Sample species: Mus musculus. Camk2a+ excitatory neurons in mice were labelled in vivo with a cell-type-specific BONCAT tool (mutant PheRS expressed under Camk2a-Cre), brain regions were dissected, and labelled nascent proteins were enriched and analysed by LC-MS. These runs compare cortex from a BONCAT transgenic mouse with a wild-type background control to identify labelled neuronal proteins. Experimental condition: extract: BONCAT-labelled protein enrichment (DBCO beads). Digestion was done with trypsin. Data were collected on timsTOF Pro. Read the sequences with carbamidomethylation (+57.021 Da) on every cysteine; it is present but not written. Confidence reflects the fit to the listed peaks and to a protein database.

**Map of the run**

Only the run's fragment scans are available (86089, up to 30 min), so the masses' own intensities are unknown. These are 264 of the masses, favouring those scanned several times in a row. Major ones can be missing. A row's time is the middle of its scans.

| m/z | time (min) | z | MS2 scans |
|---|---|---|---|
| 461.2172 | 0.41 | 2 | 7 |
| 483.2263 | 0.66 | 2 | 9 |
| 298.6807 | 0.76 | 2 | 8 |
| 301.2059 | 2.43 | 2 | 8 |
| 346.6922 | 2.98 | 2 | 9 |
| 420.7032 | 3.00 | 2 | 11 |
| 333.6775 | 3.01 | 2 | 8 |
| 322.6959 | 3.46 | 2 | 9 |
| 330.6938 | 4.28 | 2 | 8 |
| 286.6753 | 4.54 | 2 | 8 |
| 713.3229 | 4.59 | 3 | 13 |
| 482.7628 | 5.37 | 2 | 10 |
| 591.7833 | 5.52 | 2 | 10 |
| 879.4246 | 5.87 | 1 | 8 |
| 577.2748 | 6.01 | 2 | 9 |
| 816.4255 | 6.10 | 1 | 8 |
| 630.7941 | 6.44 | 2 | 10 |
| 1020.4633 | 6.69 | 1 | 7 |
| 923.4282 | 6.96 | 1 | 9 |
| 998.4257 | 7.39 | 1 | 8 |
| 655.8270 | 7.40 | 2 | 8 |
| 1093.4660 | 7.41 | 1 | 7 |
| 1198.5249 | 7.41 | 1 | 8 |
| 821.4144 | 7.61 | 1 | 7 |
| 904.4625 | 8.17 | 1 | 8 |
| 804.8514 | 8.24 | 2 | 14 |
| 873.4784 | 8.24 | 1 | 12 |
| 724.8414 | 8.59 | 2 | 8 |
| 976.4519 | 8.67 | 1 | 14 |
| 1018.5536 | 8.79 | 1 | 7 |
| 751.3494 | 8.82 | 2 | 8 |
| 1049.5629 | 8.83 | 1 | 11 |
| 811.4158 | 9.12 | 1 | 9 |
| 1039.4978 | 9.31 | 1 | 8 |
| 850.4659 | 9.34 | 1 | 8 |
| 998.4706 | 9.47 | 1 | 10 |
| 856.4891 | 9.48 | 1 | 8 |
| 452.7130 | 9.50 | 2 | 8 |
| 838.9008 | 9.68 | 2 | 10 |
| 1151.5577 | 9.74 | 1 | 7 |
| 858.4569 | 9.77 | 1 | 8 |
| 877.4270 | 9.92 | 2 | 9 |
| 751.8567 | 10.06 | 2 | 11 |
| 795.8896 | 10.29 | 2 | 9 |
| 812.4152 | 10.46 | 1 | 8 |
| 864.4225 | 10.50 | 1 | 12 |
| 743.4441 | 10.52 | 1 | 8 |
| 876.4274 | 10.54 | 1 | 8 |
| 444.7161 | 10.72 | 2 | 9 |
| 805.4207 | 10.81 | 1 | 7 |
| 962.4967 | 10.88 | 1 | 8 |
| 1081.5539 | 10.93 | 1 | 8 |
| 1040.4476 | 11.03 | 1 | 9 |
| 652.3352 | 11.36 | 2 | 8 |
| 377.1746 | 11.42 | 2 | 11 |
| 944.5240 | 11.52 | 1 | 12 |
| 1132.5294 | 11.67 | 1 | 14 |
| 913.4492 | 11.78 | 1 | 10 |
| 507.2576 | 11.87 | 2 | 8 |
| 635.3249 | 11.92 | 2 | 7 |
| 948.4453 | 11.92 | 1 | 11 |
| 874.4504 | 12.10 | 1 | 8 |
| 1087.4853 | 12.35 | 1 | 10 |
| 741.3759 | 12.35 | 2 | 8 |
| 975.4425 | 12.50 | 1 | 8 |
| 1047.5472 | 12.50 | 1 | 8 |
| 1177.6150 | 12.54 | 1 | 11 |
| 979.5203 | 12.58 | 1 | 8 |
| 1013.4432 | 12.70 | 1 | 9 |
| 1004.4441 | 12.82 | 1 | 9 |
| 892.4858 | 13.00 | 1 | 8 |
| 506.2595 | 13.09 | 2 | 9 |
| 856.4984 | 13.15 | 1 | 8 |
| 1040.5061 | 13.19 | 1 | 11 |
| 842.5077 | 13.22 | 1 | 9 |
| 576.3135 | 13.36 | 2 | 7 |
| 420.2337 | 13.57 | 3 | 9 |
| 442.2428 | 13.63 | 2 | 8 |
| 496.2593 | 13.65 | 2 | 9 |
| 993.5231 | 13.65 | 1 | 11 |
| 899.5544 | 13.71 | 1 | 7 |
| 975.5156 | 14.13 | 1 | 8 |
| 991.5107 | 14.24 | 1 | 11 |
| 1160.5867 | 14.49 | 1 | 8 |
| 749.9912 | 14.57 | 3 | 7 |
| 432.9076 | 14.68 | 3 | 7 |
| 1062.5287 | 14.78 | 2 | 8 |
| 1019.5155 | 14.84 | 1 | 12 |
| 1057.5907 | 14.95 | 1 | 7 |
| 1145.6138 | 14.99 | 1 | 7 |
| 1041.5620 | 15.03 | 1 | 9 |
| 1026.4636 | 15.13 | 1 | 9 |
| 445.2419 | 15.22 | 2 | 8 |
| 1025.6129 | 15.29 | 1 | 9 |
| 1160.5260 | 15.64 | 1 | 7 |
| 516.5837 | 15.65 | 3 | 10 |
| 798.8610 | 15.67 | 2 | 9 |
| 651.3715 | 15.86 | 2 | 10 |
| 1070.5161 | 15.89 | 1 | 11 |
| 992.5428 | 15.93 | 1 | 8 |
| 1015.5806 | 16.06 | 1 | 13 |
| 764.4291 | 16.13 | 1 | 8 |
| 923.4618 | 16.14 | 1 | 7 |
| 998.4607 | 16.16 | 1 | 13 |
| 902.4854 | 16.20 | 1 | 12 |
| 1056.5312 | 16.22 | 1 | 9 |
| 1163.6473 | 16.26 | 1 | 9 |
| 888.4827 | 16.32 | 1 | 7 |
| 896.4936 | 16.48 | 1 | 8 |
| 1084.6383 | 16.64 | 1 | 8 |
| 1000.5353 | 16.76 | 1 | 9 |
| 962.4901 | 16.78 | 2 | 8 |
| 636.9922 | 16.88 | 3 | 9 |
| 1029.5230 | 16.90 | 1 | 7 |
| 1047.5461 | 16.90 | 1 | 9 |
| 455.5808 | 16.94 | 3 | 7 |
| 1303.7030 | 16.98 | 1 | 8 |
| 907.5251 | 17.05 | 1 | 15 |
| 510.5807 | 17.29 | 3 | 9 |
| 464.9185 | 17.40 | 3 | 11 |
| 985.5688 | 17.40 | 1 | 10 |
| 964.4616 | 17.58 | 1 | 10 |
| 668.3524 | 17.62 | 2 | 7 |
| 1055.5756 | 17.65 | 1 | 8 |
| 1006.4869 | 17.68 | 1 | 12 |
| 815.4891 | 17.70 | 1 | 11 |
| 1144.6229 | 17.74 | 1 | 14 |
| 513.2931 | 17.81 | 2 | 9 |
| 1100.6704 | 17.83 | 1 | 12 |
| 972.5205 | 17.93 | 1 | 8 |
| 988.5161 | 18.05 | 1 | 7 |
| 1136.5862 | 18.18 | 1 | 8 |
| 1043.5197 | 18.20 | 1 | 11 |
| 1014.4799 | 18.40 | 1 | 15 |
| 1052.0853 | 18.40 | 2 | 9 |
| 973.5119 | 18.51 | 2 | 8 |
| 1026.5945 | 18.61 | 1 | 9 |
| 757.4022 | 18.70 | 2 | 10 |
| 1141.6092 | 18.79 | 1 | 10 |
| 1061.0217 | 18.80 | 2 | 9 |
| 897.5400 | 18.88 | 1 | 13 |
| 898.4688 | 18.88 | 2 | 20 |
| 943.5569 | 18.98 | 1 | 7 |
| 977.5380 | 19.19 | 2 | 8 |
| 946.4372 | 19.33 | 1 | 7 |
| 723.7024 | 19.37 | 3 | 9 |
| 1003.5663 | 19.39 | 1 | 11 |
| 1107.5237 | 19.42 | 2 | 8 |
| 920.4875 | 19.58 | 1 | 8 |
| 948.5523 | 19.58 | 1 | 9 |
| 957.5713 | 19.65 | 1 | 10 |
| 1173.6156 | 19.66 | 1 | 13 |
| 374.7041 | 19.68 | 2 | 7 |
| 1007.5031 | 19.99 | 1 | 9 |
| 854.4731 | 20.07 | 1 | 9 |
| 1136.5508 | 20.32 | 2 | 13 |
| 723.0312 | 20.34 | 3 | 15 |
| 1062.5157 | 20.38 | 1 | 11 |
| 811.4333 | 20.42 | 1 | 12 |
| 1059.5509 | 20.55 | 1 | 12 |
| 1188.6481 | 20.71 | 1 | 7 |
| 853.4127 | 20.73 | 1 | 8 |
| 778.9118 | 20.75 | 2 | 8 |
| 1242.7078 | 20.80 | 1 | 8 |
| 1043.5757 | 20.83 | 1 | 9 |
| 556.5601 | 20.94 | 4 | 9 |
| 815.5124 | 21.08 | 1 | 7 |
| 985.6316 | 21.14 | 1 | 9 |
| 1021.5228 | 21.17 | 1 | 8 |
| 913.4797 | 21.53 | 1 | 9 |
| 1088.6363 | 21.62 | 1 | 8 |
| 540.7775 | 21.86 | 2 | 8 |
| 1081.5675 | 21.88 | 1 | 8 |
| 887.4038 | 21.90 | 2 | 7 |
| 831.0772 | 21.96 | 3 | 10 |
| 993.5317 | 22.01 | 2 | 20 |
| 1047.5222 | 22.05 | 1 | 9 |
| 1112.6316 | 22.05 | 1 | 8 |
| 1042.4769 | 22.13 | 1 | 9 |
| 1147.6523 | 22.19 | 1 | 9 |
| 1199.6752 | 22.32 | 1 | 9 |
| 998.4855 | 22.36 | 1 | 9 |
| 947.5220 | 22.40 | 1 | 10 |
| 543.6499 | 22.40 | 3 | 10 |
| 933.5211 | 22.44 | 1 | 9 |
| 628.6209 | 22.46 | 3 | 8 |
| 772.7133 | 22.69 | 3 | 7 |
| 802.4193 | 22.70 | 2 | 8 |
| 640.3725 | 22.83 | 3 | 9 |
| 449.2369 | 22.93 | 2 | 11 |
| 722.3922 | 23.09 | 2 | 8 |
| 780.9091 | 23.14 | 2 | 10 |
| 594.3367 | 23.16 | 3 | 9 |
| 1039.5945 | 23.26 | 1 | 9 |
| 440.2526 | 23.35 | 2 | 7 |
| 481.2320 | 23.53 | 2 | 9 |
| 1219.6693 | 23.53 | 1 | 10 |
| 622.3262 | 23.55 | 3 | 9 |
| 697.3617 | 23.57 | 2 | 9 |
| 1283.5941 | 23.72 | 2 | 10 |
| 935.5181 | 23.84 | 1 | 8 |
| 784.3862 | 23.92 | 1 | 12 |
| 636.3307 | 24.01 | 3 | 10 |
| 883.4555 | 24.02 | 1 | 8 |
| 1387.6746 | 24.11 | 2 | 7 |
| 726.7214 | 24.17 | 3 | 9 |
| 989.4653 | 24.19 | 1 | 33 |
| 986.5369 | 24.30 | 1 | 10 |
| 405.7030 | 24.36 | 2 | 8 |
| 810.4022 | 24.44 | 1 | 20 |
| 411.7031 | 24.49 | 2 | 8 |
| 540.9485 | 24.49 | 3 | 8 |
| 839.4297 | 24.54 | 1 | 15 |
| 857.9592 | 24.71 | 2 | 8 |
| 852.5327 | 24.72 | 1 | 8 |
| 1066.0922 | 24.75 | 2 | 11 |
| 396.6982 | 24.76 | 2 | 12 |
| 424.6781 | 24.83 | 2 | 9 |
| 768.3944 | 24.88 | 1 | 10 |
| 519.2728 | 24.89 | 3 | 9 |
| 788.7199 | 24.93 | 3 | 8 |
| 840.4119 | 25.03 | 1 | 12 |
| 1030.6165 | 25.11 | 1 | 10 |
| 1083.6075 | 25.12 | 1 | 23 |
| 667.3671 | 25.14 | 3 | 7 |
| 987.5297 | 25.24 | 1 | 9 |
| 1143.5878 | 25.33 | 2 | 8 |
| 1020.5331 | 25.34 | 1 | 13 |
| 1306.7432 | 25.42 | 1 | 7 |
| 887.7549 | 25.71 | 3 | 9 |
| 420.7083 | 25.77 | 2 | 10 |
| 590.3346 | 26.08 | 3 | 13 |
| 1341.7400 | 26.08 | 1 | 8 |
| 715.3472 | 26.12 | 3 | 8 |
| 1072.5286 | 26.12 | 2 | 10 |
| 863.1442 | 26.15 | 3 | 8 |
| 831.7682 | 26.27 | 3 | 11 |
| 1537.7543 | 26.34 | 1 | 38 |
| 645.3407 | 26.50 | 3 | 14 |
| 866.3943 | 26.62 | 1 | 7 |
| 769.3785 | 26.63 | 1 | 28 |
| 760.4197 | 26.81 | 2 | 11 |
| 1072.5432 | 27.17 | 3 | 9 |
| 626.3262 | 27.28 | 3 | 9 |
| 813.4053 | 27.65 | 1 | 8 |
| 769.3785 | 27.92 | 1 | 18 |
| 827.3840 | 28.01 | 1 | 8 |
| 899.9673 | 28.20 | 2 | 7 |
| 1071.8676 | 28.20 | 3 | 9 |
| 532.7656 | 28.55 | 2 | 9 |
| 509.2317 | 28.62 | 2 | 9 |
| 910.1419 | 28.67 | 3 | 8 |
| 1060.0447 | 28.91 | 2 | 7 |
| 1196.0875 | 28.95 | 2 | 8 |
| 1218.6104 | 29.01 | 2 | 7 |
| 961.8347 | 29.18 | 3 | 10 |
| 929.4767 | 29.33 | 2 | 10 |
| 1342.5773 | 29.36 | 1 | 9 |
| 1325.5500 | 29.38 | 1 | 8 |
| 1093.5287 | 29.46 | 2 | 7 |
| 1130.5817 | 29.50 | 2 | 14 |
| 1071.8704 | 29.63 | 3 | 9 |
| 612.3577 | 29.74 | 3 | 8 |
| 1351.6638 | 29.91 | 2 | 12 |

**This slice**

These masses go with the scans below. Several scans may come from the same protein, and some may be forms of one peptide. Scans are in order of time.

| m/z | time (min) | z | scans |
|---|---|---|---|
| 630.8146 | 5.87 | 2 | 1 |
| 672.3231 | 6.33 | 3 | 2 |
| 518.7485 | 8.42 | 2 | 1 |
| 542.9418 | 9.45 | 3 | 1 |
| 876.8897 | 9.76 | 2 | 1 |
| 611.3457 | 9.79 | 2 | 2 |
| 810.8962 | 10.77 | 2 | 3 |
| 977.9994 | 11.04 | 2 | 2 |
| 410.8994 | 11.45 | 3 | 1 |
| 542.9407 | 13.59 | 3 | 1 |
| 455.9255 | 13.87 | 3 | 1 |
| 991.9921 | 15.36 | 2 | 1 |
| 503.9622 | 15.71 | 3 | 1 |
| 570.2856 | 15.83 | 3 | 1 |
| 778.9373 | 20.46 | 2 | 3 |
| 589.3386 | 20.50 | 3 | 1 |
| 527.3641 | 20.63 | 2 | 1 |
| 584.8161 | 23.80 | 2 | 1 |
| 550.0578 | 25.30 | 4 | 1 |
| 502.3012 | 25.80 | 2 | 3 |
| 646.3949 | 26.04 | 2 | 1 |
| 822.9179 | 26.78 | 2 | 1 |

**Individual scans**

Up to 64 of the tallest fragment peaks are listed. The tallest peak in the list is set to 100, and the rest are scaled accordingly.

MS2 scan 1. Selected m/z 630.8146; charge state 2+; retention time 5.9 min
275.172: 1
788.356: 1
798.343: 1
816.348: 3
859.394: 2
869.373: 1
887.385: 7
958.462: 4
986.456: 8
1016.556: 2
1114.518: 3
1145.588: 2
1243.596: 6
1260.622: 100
Best candidate: DEERGQTAVQK
Assignment confidence: 99%
Other contenders: nothing close
From: Carbonyl reductase [NADPH] 1 (Cbr1, P48758)
Interpreted peaks:
m/z 275.17: y2
m/z 788.36: a7
m/z 798.34: b7-H2O
m/z 816.35: b7
m/z 859.39: a8
m/z 869.37: b8-H2O
m/z 887.39: b8
m/z 958.46: a9
m/z 986.46: b9
m/z 1016.56: y9
m/z 1114.52: b10
m/z 1145.59: y10
m/z 1260.62: precursor

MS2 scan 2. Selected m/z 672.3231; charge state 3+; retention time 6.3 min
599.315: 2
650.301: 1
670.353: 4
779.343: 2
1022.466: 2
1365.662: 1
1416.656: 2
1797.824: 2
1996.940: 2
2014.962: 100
Best candidate: VVREDAPPEDKESESEAK
Assignment confidence: 90%
Other contenders: nothing close
From: Phosphatidate cytidylyltransferase 2 (Cds2, Q99L43)
Interpreted peaks:
m/z 599.32: b5
m/z 650.30: y6
m/z 670.35: b6
m/z 779.34: y7
m/z 1022.47: y9
m/z 1365.66: b12
m/z 1416.66: y13
m/z 1797.82: b16
m/z 2014.96: precursor

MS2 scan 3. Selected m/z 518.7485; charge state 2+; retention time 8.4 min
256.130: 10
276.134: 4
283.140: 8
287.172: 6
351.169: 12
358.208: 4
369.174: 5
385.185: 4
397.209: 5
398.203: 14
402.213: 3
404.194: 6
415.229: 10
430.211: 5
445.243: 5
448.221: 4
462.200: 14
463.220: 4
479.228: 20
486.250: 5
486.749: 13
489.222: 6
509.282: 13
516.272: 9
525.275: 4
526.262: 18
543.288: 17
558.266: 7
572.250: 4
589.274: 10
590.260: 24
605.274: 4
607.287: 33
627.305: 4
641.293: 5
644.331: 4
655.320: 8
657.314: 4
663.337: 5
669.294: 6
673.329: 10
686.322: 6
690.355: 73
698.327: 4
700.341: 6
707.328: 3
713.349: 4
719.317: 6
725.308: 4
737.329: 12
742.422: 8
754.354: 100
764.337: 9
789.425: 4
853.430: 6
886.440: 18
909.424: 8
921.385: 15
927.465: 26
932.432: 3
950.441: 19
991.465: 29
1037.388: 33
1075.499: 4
Best candidate: NPAPQCPPR
Assignment confidence: 30%
Other contenders: M(ox)PFQASPGGK selected as M+1 - 25%
The fragments do not clearly separate these candidates.
From: Ryanodine receptor 1 (Ryr1, E9PZQ0), if the peptide is right
Interpreted peaks (first sequence):
m/z 283.14: b3
m/z 369.17: y6-NH3 2+
m/z 657.31: y5
m/z 737.33: y6-NH3
m/z 754.35: y6

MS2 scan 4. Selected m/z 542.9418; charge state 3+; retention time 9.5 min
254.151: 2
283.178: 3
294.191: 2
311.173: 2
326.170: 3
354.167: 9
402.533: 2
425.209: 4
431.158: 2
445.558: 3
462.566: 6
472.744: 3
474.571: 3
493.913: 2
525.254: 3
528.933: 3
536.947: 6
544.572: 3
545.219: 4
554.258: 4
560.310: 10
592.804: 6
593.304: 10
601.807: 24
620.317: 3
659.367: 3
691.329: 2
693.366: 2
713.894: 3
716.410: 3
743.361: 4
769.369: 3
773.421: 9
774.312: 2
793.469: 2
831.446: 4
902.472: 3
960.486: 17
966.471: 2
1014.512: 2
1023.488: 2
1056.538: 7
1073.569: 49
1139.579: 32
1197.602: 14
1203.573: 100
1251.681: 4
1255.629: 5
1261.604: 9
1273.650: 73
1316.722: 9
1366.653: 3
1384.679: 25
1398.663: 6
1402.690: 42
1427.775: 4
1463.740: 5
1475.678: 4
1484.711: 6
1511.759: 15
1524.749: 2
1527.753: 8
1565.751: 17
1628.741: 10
Best candidate: (pyro)-ELEAELEDERKQR
Assignment confidence: 75%
Other contenders: nothing close
From: Myosin-10 (Myh10, Q61879), if the peptide is right
Interpreted peaks:
m/z 294.19: y4 2+
m/z 326.17: a3
m/z 354.17: b3
m/z 425.21: b4
m/z 592.80: y9-H2O 2+
m/z 593.30: y9-NH3 2+
m/z 601.81: y9 2+
m/z 716.41: y5
m/z 831.45: y6
m/z 960.49: y7
m/z 1056.54: y8-NH3
m/z 1073.57: y8
m/z 1255.63: y10-H2O
m/z 1273.65: y10
m/z 1384.68: y11-H2O
m/z 1402.69: y11

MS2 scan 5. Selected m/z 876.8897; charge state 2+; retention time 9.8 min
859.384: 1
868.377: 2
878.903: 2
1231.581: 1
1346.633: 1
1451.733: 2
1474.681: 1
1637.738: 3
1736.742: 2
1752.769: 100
Best candidate: DYENDEDVNKQLDR
Assignment confidence: 60%
Other contenders: nothing close
From: Trafficking protein particle complex subunit 3 (Trappc3, O55013), if the peptide is right
Interpreted peaks:
m/z 868.38: precursor-NH3 2+
m/z 1231.58: y10
m/z 1474.68: y12
m/z 1637.74: y13
m/z 1752.77: precursor

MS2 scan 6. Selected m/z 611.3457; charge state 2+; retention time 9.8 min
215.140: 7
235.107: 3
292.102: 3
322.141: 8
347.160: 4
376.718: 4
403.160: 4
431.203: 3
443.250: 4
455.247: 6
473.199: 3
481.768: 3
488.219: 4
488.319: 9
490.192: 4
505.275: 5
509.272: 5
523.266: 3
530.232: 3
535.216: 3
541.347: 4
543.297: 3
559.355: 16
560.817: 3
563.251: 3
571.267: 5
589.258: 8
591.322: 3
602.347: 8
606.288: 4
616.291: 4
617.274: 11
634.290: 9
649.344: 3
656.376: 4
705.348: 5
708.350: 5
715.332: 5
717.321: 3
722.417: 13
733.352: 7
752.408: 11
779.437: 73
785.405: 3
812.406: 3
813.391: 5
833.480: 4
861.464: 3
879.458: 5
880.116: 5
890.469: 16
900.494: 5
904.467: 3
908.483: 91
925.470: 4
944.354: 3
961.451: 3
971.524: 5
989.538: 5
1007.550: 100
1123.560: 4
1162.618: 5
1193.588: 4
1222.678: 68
Best candidate: TIVEGYANVKK
Assignment confidence: 99%
Other contenders: nothing close
From: Syndetin (Vps50, Q8CI71)
Interpreted peaks:
m/z 215.14: b2
m/z 235.11: internal-YA
m/z 443.25: b4
m/z 488.32: y4
m/z 559.36: y5
m/z 560.82: y10 2+
m/z 602.35: precursor-H2O 2+
m/z 722.42: y6
m/z 779.44: y7
m/z 890.47: y8-H2O
m/z 908.48: y8
m/z 989.54: y9-H2O
m/z 1007.55: y9

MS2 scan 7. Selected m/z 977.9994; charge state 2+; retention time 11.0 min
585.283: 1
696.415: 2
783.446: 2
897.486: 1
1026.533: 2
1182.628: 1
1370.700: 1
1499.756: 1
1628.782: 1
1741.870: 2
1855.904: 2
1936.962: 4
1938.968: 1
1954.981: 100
Best candidate: VNLEESTGVENSPAGARPK
Assignment confidence: 90%
Other contenders: nothing close
From: Sec1 family domain-containing protein 1 (Scfd1, Q8BRF7)
Interpreted peaks:
m/z 585.28: b5
m/z 696.42: y7
m/z 783.45: y8
m/z 897.49: y9
m/z 1026.53: y10
m/z 1182.63: y12
m/z 1370.70: y14
m/z 1499.76: y15
m/z 1628.78: y16
m/z 1741.87: y17
m/z 1855.90: y18
m/z 1954.98: precursor

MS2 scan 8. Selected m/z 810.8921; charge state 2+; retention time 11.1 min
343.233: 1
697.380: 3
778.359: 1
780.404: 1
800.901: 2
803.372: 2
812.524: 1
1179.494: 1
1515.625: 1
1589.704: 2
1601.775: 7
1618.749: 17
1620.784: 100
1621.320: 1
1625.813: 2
Best candidate: RDYVDEQTGDVPVK
Assignment confidence: 60%
Other contenders: nothing close
From: Syndetin (Vps50, Q8CI71), if the peptide is right
Interpreted peaks:
m/z 343.23: y3
m/z 697.38: y7-H2O
m/z 1179.49: b10
m/z 1620.78: precursor

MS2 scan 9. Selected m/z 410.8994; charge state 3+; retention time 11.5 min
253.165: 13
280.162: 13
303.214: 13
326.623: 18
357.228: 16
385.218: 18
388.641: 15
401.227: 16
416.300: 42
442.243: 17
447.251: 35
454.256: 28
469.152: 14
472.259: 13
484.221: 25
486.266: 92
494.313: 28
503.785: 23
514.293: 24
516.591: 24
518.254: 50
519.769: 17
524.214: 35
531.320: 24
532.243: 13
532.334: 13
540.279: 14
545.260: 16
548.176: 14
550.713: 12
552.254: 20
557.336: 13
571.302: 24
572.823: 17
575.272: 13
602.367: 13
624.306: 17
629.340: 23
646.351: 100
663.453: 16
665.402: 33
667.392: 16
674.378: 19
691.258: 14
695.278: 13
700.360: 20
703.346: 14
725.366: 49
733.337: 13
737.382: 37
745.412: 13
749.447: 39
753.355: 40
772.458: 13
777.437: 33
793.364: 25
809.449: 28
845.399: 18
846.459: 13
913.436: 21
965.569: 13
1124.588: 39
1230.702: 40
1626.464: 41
Best candidate: S(fo)RLTVDDIRK
Assignment confidence: 30%
Other contenders: (fo)-SRLTVDDIRK - 25%
The peaks do not settle the modification site.
From: Glucose-6-phosphate 1-dehydrogenase X (G6pdx, Q00612), if the peptide is right
Interpreted peaks (first sequence):
m/z 303.21: y2
m/z 357.23: a3
m/z 385.22: b3
m/z 416.30: y3
m/z 486.27: b4
m/z 514.29: y4-NH3
m/z 531.32: y4
m/z 646.35: y5
m/z 700.36: b6
m/z 745.41: y6
m/z 846.46: y7

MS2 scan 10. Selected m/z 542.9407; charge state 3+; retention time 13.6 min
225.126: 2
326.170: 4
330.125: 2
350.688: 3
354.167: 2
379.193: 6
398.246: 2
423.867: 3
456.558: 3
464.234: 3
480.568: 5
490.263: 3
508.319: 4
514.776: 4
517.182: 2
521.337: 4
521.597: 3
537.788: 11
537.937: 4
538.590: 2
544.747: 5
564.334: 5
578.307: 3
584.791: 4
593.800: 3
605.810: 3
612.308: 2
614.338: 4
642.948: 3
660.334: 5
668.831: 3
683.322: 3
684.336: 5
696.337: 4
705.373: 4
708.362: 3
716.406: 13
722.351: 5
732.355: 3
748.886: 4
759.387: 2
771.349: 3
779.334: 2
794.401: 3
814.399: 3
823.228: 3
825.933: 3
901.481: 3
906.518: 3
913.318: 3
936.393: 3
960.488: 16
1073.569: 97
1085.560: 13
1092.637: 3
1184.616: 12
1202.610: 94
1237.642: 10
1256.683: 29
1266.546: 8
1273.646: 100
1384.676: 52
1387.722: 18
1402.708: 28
Best candidate: (pyro)-ELEAELEDERKQR
Assignment confidence: 40%
Other contenders: nothing close
From: Myosin-10 (Myh10, Q61879), if the peptide is right
Interpreted peaks:
m/z 225.13: b2
m/z 326.17: a3
m/z 354.17: b3
m/z 716.41: y5
m/z 960.49: y7
m/z 1073.57: y8
m/z 1184.62: y9-H2O
m/z 1202.61: y9
m/z 1273.65: y10
m/z 1384.68: y11-H2O
m/z 1402.71: y11

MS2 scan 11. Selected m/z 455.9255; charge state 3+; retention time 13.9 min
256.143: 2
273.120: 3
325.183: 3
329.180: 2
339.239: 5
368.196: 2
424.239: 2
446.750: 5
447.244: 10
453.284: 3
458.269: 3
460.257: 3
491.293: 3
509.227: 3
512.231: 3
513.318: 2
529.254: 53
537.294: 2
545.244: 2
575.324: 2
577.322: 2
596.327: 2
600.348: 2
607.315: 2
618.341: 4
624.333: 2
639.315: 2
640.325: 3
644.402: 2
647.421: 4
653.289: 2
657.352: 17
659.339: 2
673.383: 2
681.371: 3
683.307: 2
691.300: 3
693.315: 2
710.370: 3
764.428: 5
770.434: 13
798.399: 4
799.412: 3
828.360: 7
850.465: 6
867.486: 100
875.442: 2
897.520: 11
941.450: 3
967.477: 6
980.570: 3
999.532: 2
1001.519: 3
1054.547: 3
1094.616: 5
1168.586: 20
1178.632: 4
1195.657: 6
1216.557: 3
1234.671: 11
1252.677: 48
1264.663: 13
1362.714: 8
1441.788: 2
Best candidate: IGTNLPLKPCPR
Assignment confidence: 99%
Other contenders: nothing close
From: Mitochondrial fission regulator 1-like (Mtfr1l, Q9CWE0)
Interpreted peaks:
m/z 273.12: internal-GTN
m/z 329.18: y5 2+
m/z 339.24: internal-PLK
m/z 368.20: b4-H2O
m/z 512.23: y4-NH3
m/z 529.25: y4
m/z 596.33: b11 2+
m/z 618.34: y11-NH3 2+
m/z 640.33: y5-NH3
m/z 657.35: y5
m/z 770.43: y6
m/z 850.47: y7-NH3
m/z 867.49: y7
m/z 980.57: y8
m/z 1094.62: b10
m/z 1178.63: y10-NH3
m/z 1195.66: y10
m/z 1234.67: y11-H2O
m/z 1252.68: y11

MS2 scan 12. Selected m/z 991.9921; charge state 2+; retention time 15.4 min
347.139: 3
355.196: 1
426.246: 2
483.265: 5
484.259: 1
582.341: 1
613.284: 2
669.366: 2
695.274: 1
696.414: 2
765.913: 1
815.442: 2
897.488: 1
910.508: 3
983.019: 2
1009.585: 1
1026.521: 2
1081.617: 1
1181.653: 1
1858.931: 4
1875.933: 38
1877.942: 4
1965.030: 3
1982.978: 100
Best candidate: (fo)-VNLEESTGVENSPAGARPK
Assignment confidence: 35%
Other contenders: nothing close
From: Sec1 family domain-containing protein 1 (Scfd1, Q8BRF7), if the peptide is right
Interpreted peaks:
m/z 355.20: b3
m/z 582.34: y6-NH3
m/z 613.28: b5
m/z 696.41: y7
m/z 897.49: y9
m/z 1026.52: y10
m/z 1982.98: precursor

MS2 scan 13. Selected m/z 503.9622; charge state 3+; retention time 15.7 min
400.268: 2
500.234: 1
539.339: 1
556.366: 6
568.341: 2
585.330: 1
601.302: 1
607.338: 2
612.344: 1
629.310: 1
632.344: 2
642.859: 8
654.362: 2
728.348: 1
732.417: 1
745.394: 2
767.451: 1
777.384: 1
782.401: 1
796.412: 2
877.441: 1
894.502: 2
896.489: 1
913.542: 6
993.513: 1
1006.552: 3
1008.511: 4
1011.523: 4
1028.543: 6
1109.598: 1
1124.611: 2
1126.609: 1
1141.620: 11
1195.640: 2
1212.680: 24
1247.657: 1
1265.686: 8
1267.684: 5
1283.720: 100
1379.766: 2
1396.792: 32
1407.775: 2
Best candidate: LLAAIDEIDRPKR
Assignment confidence: 99%
Other contenders: nothing close
From: Syndetin (Vps50, Q8CI71)
Interpreted peaks:
m/z 400.27: y3
m/z 539.34: y4-NH3
m/z 556.37: y4
m/z 654.36: y5-NH3
m/z 767.45: y6-NH3
m/z 896.49: y7-NH3
m/z 1011.52: y8-NH3
m/z 1028.54: y8
m/z 1124.61: y9-NH3
m/z 1141.62: y9
m/z 1195.64: y10-NH3
m/z 1212.68: y10
m/z 1265.69: y11-H2O
m/z 1283.72: y11
m/z 1379.77: y12-NH3
m/z 1396.79: y12

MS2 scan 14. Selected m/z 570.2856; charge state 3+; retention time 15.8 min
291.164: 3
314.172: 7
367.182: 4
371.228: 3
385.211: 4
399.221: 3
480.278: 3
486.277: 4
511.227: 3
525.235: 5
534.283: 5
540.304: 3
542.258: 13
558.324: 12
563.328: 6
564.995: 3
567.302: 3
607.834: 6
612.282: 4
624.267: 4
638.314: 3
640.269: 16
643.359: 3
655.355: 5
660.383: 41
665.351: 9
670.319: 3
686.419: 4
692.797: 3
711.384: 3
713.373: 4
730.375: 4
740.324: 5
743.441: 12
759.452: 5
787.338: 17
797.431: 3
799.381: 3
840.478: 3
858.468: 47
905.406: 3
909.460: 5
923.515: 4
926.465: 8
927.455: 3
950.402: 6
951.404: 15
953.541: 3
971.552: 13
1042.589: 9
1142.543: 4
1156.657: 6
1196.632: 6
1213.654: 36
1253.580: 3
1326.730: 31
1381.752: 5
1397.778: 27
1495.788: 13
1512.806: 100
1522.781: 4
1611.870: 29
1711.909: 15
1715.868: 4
Best candidate: (pyro)-QRDQEFYVPYRPK
Assignment confidence: 99%
Other contenders: nothing close
From: ATP-dependent RNA helicase DDX54 (Ddx54, Q8K4L0)
Interpreted peaks:
m/z 511.23: b4
m/z 525.24: b8 2+
m/z 563.33: y4
m/z 640.27: b5
m/z 643.36: y5-NH3
m/z 660.38: y5
m/z 759.45: y6
m/z 787.34: b6
m/z 950.40: b7

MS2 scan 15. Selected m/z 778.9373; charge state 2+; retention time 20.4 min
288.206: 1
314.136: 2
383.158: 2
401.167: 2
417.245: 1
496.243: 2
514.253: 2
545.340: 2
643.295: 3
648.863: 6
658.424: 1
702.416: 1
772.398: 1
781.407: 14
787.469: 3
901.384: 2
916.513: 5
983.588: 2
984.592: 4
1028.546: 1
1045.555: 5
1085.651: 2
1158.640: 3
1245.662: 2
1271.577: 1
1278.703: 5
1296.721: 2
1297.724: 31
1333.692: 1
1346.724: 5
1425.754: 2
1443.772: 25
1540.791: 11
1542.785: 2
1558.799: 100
Best candidate: LFPDTPLALEANKK
Assignment confidence: 90%
Other contenders: nothing close
From: Interleukin enhancer-binding factor 3 (Ilf3, Q9Z1X4)
Interpreted peaks:
m/z 648.86: y12 2+
m/z 702.42: y6
m/z 983.59: y9
m/z 1278.70: y12-H2O
m/z 1296.72: y12
m/z 1443.77: y13
Another precursor seems to contribute: DPTSLEEEIKEIR, charge 2, m/z 779.90; its peaks: y2 288.21, b3 314.14, b4 401.17, y3 417.25, b5 514.25, y4 545.34, b6 643.30, y5 658.42, y6 787.47, b8 901.38, y7 916.51, y8 1045.56, y9 1158.64, y11 1346.72

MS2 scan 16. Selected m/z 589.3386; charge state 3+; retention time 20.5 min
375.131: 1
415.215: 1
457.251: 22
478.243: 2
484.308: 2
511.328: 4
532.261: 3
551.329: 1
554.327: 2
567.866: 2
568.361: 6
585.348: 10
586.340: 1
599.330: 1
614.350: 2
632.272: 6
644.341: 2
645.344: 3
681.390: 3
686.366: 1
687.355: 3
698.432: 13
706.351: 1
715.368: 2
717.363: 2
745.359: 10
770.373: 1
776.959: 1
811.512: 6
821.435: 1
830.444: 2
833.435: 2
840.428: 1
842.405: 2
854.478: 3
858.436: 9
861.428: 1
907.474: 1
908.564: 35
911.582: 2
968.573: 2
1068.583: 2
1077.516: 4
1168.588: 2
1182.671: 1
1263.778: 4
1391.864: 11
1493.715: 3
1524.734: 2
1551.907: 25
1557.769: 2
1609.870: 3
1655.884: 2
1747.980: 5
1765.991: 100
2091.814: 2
Best candidate: DVCKELLPLIKPQGR
Assignment confidence: 99%
Other contenders: nothing close
From: Carbonyl reductase [NADPH] 1 (Cbr1, P48758)
Interpreted peaks:
m/z 375.13: b3
m/z 457.25: y4
m/z 478.24: b8 2+
m/z 484.31: internal-KELL
m/z 511.33: y9 2+
m/z 567.87: y10 2+
m/z 585.35: y5
m/z 632.27: b5
m/z 698.43: y6
m/z 717.36: a6
m/z 745.36: b6
m/z 811.51: y7
m/z 830.44: a7
m/z 840.43: b7-H2O
m/z 858.44: b7
m/z 908.56: y8
m/z 1068.58: b9
m/z 1263.78: y11
m/z 1391.86: y12
m/z 1551.91: y13
m/z 1765.99: precursor

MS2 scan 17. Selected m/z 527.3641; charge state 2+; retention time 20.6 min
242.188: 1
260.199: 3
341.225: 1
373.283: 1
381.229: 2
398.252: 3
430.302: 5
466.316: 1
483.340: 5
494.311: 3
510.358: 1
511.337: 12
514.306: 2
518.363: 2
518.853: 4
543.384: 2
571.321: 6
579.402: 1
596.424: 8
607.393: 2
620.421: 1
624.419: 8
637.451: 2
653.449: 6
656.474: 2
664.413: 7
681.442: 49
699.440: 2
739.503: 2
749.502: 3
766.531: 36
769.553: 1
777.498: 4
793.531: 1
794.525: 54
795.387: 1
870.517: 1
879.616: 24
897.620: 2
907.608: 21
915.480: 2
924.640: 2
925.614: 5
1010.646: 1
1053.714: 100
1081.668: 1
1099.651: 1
Best candidate: RQLLIGLLK
Assignment confidence: 99%
Other contenders: nothing close
From: Syndetin (Vps50, Q8CI71)
Interpreted peaks:
m/z 242.19: y2-H2O
m/z 260.20: y2
m/z 341.23: b6 2+
m/z 373.28: y3
m/z 381.23: b3-NH3
m/z 398.25: b3
m/z 430.30: y4
m/z 483.34: a4
m/z 494.31: b4-NH3
m/z 511.34: b4
m/z 518.36: precursor-H2O 2+
m/z 518.85: precursor-NH3 2+
m/z 543.38: y5
m/z 596.42: a5
m/z 607.39: b5-NH3
m/z 624.42: b5
m/z 653.45: a6
m/z 656.47: y6
m/z 664.41: b6-NH3
m/z 681.44: b6
m/z 766.53: a7
m/z 769.55: y7
m/z 777.50: b7-NH3
m/z 794.53: b7
m/z 879.62: a8
m/z 897.62: y8
m/z 907.61: b8
m/z 1053.71: precursor

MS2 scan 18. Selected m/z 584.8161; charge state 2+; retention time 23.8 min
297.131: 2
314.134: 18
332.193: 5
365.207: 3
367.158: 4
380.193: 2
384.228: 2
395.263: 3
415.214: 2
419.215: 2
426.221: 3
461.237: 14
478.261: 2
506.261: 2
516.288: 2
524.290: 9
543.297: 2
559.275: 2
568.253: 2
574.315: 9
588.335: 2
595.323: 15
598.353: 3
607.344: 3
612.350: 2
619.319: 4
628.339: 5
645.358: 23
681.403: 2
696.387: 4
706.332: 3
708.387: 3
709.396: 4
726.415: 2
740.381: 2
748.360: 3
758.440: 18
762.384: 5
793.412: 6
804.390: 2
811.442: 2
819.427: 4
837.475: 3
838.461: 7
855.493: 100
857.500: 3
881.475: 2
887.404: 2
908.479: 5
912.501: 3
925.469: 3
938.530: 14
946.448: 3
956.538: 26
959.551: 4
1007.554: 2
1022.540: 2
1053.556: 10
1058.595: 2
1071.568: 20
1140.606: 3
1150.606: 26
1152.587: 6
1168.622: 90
Best candidate: PDTPLALEANK
Assignment confidence: 99%
Other contenders: nothing close
From: Interleukin enhancer-binding factor 3 (Ilf3, Q9Z1X4)
Interpreted peaks:
m/z 314.13: b3
m/z 332.19: y3
m/z 395.26: internal-PLAL
m/z 461.24: y4
m/z 506.26: b5-H2O
m/z 574.32: y5
m/z 628.34: y6-NH3
m/z 645.36: y6
m/z 708.39: b7
m/z 758.44: y7
m/z 819.43: b8-H2O
m/z 837.48: y8-H2O
m/z 838.46: y8-NH3
m/z 855.49: y8
m/z 908.48: b9
m/z 938.53: y9-H2O
m/z 956.54: y9
m/z 1053.56: y10-H2O
m/z 1071.57: y10
m/z 1168.62: precursor

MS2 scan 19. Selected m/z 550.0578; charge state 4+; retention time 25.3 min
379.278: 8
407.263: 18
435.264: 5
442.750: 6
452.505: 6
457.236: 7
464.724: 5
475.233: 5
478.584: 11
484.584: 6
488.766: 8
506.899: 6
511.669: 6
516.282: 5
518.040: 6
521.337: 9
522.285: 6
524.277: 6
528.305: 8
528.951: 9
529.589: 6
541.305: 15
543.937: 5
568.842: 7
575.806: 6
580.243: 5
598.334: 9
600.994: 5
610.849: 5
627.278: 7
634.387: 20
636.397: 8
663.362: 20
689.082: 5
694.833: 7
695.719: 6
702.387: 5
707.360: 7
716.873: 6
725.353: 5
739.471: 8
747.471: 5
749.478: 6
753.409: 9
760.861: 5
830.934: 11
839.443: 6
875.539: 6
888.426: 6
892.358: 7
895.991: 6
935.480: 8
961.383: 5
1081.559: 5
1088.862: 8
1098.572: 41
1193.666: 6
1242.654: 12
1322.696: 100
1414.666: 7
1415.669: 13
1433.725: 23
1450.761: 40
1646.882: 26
Best candidate: LPPVLNLQELEEYRDKLK
Assignment confidence: 90%
Other contenders: nothing close
From: Syndetin (Vps50, Q8CI71)
Interpreted peaks:
m/z 407.26: b4
m/z 634.39: b6
m/z 716.87: y11-H2O 2+
m/z 747.47: b7
m/z 830.93: y13-NH3 2+
m/z 839.44: y13 2+
m/z 875.54: b8
m/z 895.99: y14 2+
m/z 1193.67: y9
m/z 1322.70: y10
m/z 1433.73: y11-NH3
m/z 1450.76: y11

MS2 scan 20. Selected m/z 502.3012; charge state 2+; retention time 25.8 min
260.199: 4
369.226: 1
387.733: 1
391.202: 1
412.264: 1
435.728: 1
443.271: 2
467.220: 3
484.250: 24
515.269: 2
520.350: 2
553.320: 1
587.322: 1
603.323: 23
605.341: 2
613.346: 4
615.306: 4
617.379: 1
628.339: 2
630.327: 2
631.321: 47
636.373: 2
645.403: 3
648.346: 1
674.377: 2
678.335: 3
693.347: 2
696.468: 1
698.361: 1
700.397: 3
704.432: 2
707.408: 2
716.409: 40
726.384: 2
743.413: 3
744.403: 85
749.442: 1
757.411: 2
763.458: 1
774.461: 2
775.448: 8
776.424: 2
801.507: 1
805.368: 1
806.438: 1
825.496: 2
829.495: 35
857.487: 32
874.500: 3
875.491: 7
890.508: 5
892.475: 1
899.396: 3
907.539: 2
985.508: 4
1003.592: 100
Best candidate: (fo)-ALRDFLLK
Assignment confidence: 75%
Other contenders: nothing close
From: Carbonyl reductase [NADPH] 1 (Cbr1, P48758), if the peptide is right
Interpreted peaks:
m/z 260.20: y2
m/z 369.23: b3
m/z 387.73: y6-NH3 2+
m/z 467.22: b4-NH3
m/z 484.25: b4
m/z 520.35: y4
m/z 603.32: a5
m/z 631.32: b5
m/z 716.41: a6
m/z 726.38: b6-H2O
m/z 744.40: b6
m/z 774.46: y6-NH3
m/z 829.50: a7
m/z 857.49: b7
m/z 1003.59: precursor

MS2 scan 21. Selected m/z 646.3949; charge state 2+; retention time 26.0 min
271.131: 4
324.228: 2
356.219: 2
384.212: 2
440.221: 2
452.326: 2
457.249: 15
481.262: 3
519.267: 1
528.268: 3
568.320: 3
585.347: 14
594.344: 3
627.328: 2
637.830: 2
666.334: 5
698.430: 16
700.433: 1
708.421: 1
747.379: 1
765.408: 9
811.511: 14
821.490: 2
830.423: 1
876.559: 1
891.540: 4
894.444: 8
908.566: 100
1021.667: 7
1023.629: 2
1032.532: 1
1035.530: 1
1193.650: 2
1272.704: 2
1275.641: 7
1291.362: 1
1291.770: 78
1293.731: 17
Relative to scan 16, the neutral mass is about 474.22 Da lighter. Recurring here: scan 16's y4, y5, y6, y7 and y8. Shifted by that mass: scan 16's b7 to 384.21 (b3 here).
Best candidate: (fo)-ELLPLIKPQGR
Assignment confidence: 80%
Other contenders: nothing close
From: Carbonyl reductase [NADPH] 1 (Cbr1, P48758), if the peptide is right
Interpreted peaks:
m/z 271.13: b2
m/z 324.23: internal-LLP
m/z 356.22: a3
m/z 384.21: b3
m/z 440.22: y4-NH3
m/z 457.25: y4
m/z 481.26: b4
m/z 568.32: y5-NH3
m/z 585.35: y5
m/z 594.34: b5
m/z 698.43: y6
m/z 811.51: y7
m/z 891.54: y8-NH3
m/z 908.57: y8
m/z 1021.67: y9
m/z 1291.77: precursor

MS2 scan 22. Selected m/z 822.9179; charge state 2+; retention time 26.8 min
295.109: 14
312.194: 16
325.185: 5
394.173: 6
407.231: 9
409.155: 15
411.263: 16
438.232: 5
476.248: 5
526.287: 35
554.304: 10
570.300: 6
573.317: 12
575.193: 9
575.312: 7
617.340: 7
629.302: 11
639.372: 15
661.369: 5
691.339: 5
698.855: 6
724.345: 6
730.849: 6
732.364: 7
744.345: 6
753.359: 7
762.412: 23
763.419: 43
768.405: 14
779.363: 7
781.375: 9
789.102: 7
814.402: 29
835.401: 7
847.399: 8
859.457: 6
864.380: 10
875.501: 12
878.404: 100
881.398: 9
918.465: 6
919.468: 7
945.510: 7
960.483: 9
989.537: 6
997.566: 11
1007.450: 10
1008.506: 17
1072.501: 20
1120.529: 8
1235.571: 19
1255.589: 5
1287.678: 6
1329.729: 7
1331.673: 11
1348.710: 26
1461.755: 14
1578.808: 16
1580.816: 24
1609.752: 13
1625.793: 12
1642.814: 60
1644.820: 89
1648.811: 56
Best candidate: ALM(ox)QLDFQQFLM(ox)K
Assignment confidence: 90%
Other contenders: nothing close
From: Syndetin (Vps50, Q8CI71)
Interpreted peaks:
m/z 407.23: y3
m/z 554.30: y4
m/z 573.32: b5
m/z 730.85: y11 2+
m/z 814.40: precursor-NH3 2+
m/z 835.40: b7
m/z 1072.50: y8
m/z 1287.68: b11-CH4SO
m/z 1644.82: precursor
Another precursor seems to contribute: FM(ox)NPFNLPNLYQK, charge 2, m/z 821.41; its peaks: b2 295.11, b3 409.16, y3 438.23, y6 762.41, y7 875.50, y8 989.54

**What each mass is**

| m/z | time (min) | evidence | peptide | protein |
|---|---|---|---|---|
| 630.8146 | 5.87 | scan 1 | DEERGQTAVQK | Cbr1 |
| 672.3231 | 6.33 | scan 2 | VVREDAPPEDKESESEAK | Cds2 |
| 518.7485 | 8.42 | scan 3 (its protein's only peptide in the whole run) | NPAPQCPPR (only a guess) | Ryr1, if the peptide is right (rests on one peptide) |
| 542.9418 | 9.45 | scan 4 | (pyro)-ELEAELEDERKQR (uncertain) | Myh10, if the peptide is right |
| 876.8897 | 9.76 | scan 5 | DYENDEDVNKQLDR (uncertain) | Trappc3, if the peptide is right |
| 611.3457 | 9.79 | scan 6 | TIVEGYANVKK | Vps50 |
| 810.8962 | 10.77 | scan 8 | RDYVDEQTGDVPVK (uncertain) | Vps50, if the peptide is right |
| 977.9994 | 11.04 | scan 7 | VNLEESTGVENSPAGARPK | Scfd1 |
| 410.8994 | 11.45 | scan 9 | S(fo)RLTVDDIRK (only a guess) | G6pdx, if the peptide is right |
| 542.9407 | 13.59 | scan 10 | (pyro)-ELEAELEDERKQR (only a guess) | Myh10, if the peptide is right |
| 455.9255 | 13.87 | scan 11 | IGTNLPLKPCPR | Mtfr1l |
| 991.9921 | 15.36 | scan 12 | (fo)-VNLEESTGVENSPAGARPK (only a guess) | Scfd1, if the peptide is right |
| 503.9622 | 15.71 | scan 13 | LLAAIDEIDRPKR | Vps50 |
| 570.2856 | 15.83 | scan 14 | (pyro)-QRDQEFYVPYRPK | Ddx54 |
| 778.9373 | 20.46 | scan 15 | LFPDTPLALEANKK | Ilf3 |
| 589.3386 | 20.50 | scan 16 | DVCKELLPLIKPQGR | Cbr1 |
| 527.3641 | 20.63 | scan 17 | RQLLIGLLK | Vps50 |
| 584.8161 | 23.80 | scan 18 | PDTPLALEANK | Ilf3 |
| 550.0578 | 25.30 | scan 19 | LPPVLNLQELEEYRDKLK | Vps50 |
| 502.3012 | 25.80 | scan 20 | (fo)-ALRDFLLK (uncertain) | Cbr1, if the peptide is right |
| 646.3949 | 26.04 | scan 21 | (fo)-ELLPLIKPQGR (uncertain) | Cbr1, if the peptide is right |
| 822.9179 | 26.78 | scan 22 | ALM(ox)QLDFQQFLM(ox)K | Vps50 |

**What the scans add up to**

- Scans 1 and 16: 2 peptides of Carbonyl reductase [NADPH] 1 (Cbr1, P48758). These scans cover residues 39-49 and 120-134 of its 277 residues. Scans 20 and 21 may belong here too.
- Scans 6, 13, 17, 19 and 22: 5 peptides of Syndetin (Vps50, Q8CI71). These scans cover residues 77-94, 164-172, 858-868, 875-887 and 952-964 of its 964 residues. Scan 8 may belong here too.
- Scans 15 and 18: 2 peptides of Interleukin enhancer-binding factor 3 (Ilf3, Q9Z1X4). These scans cover residues 588-601 of its 898 residues.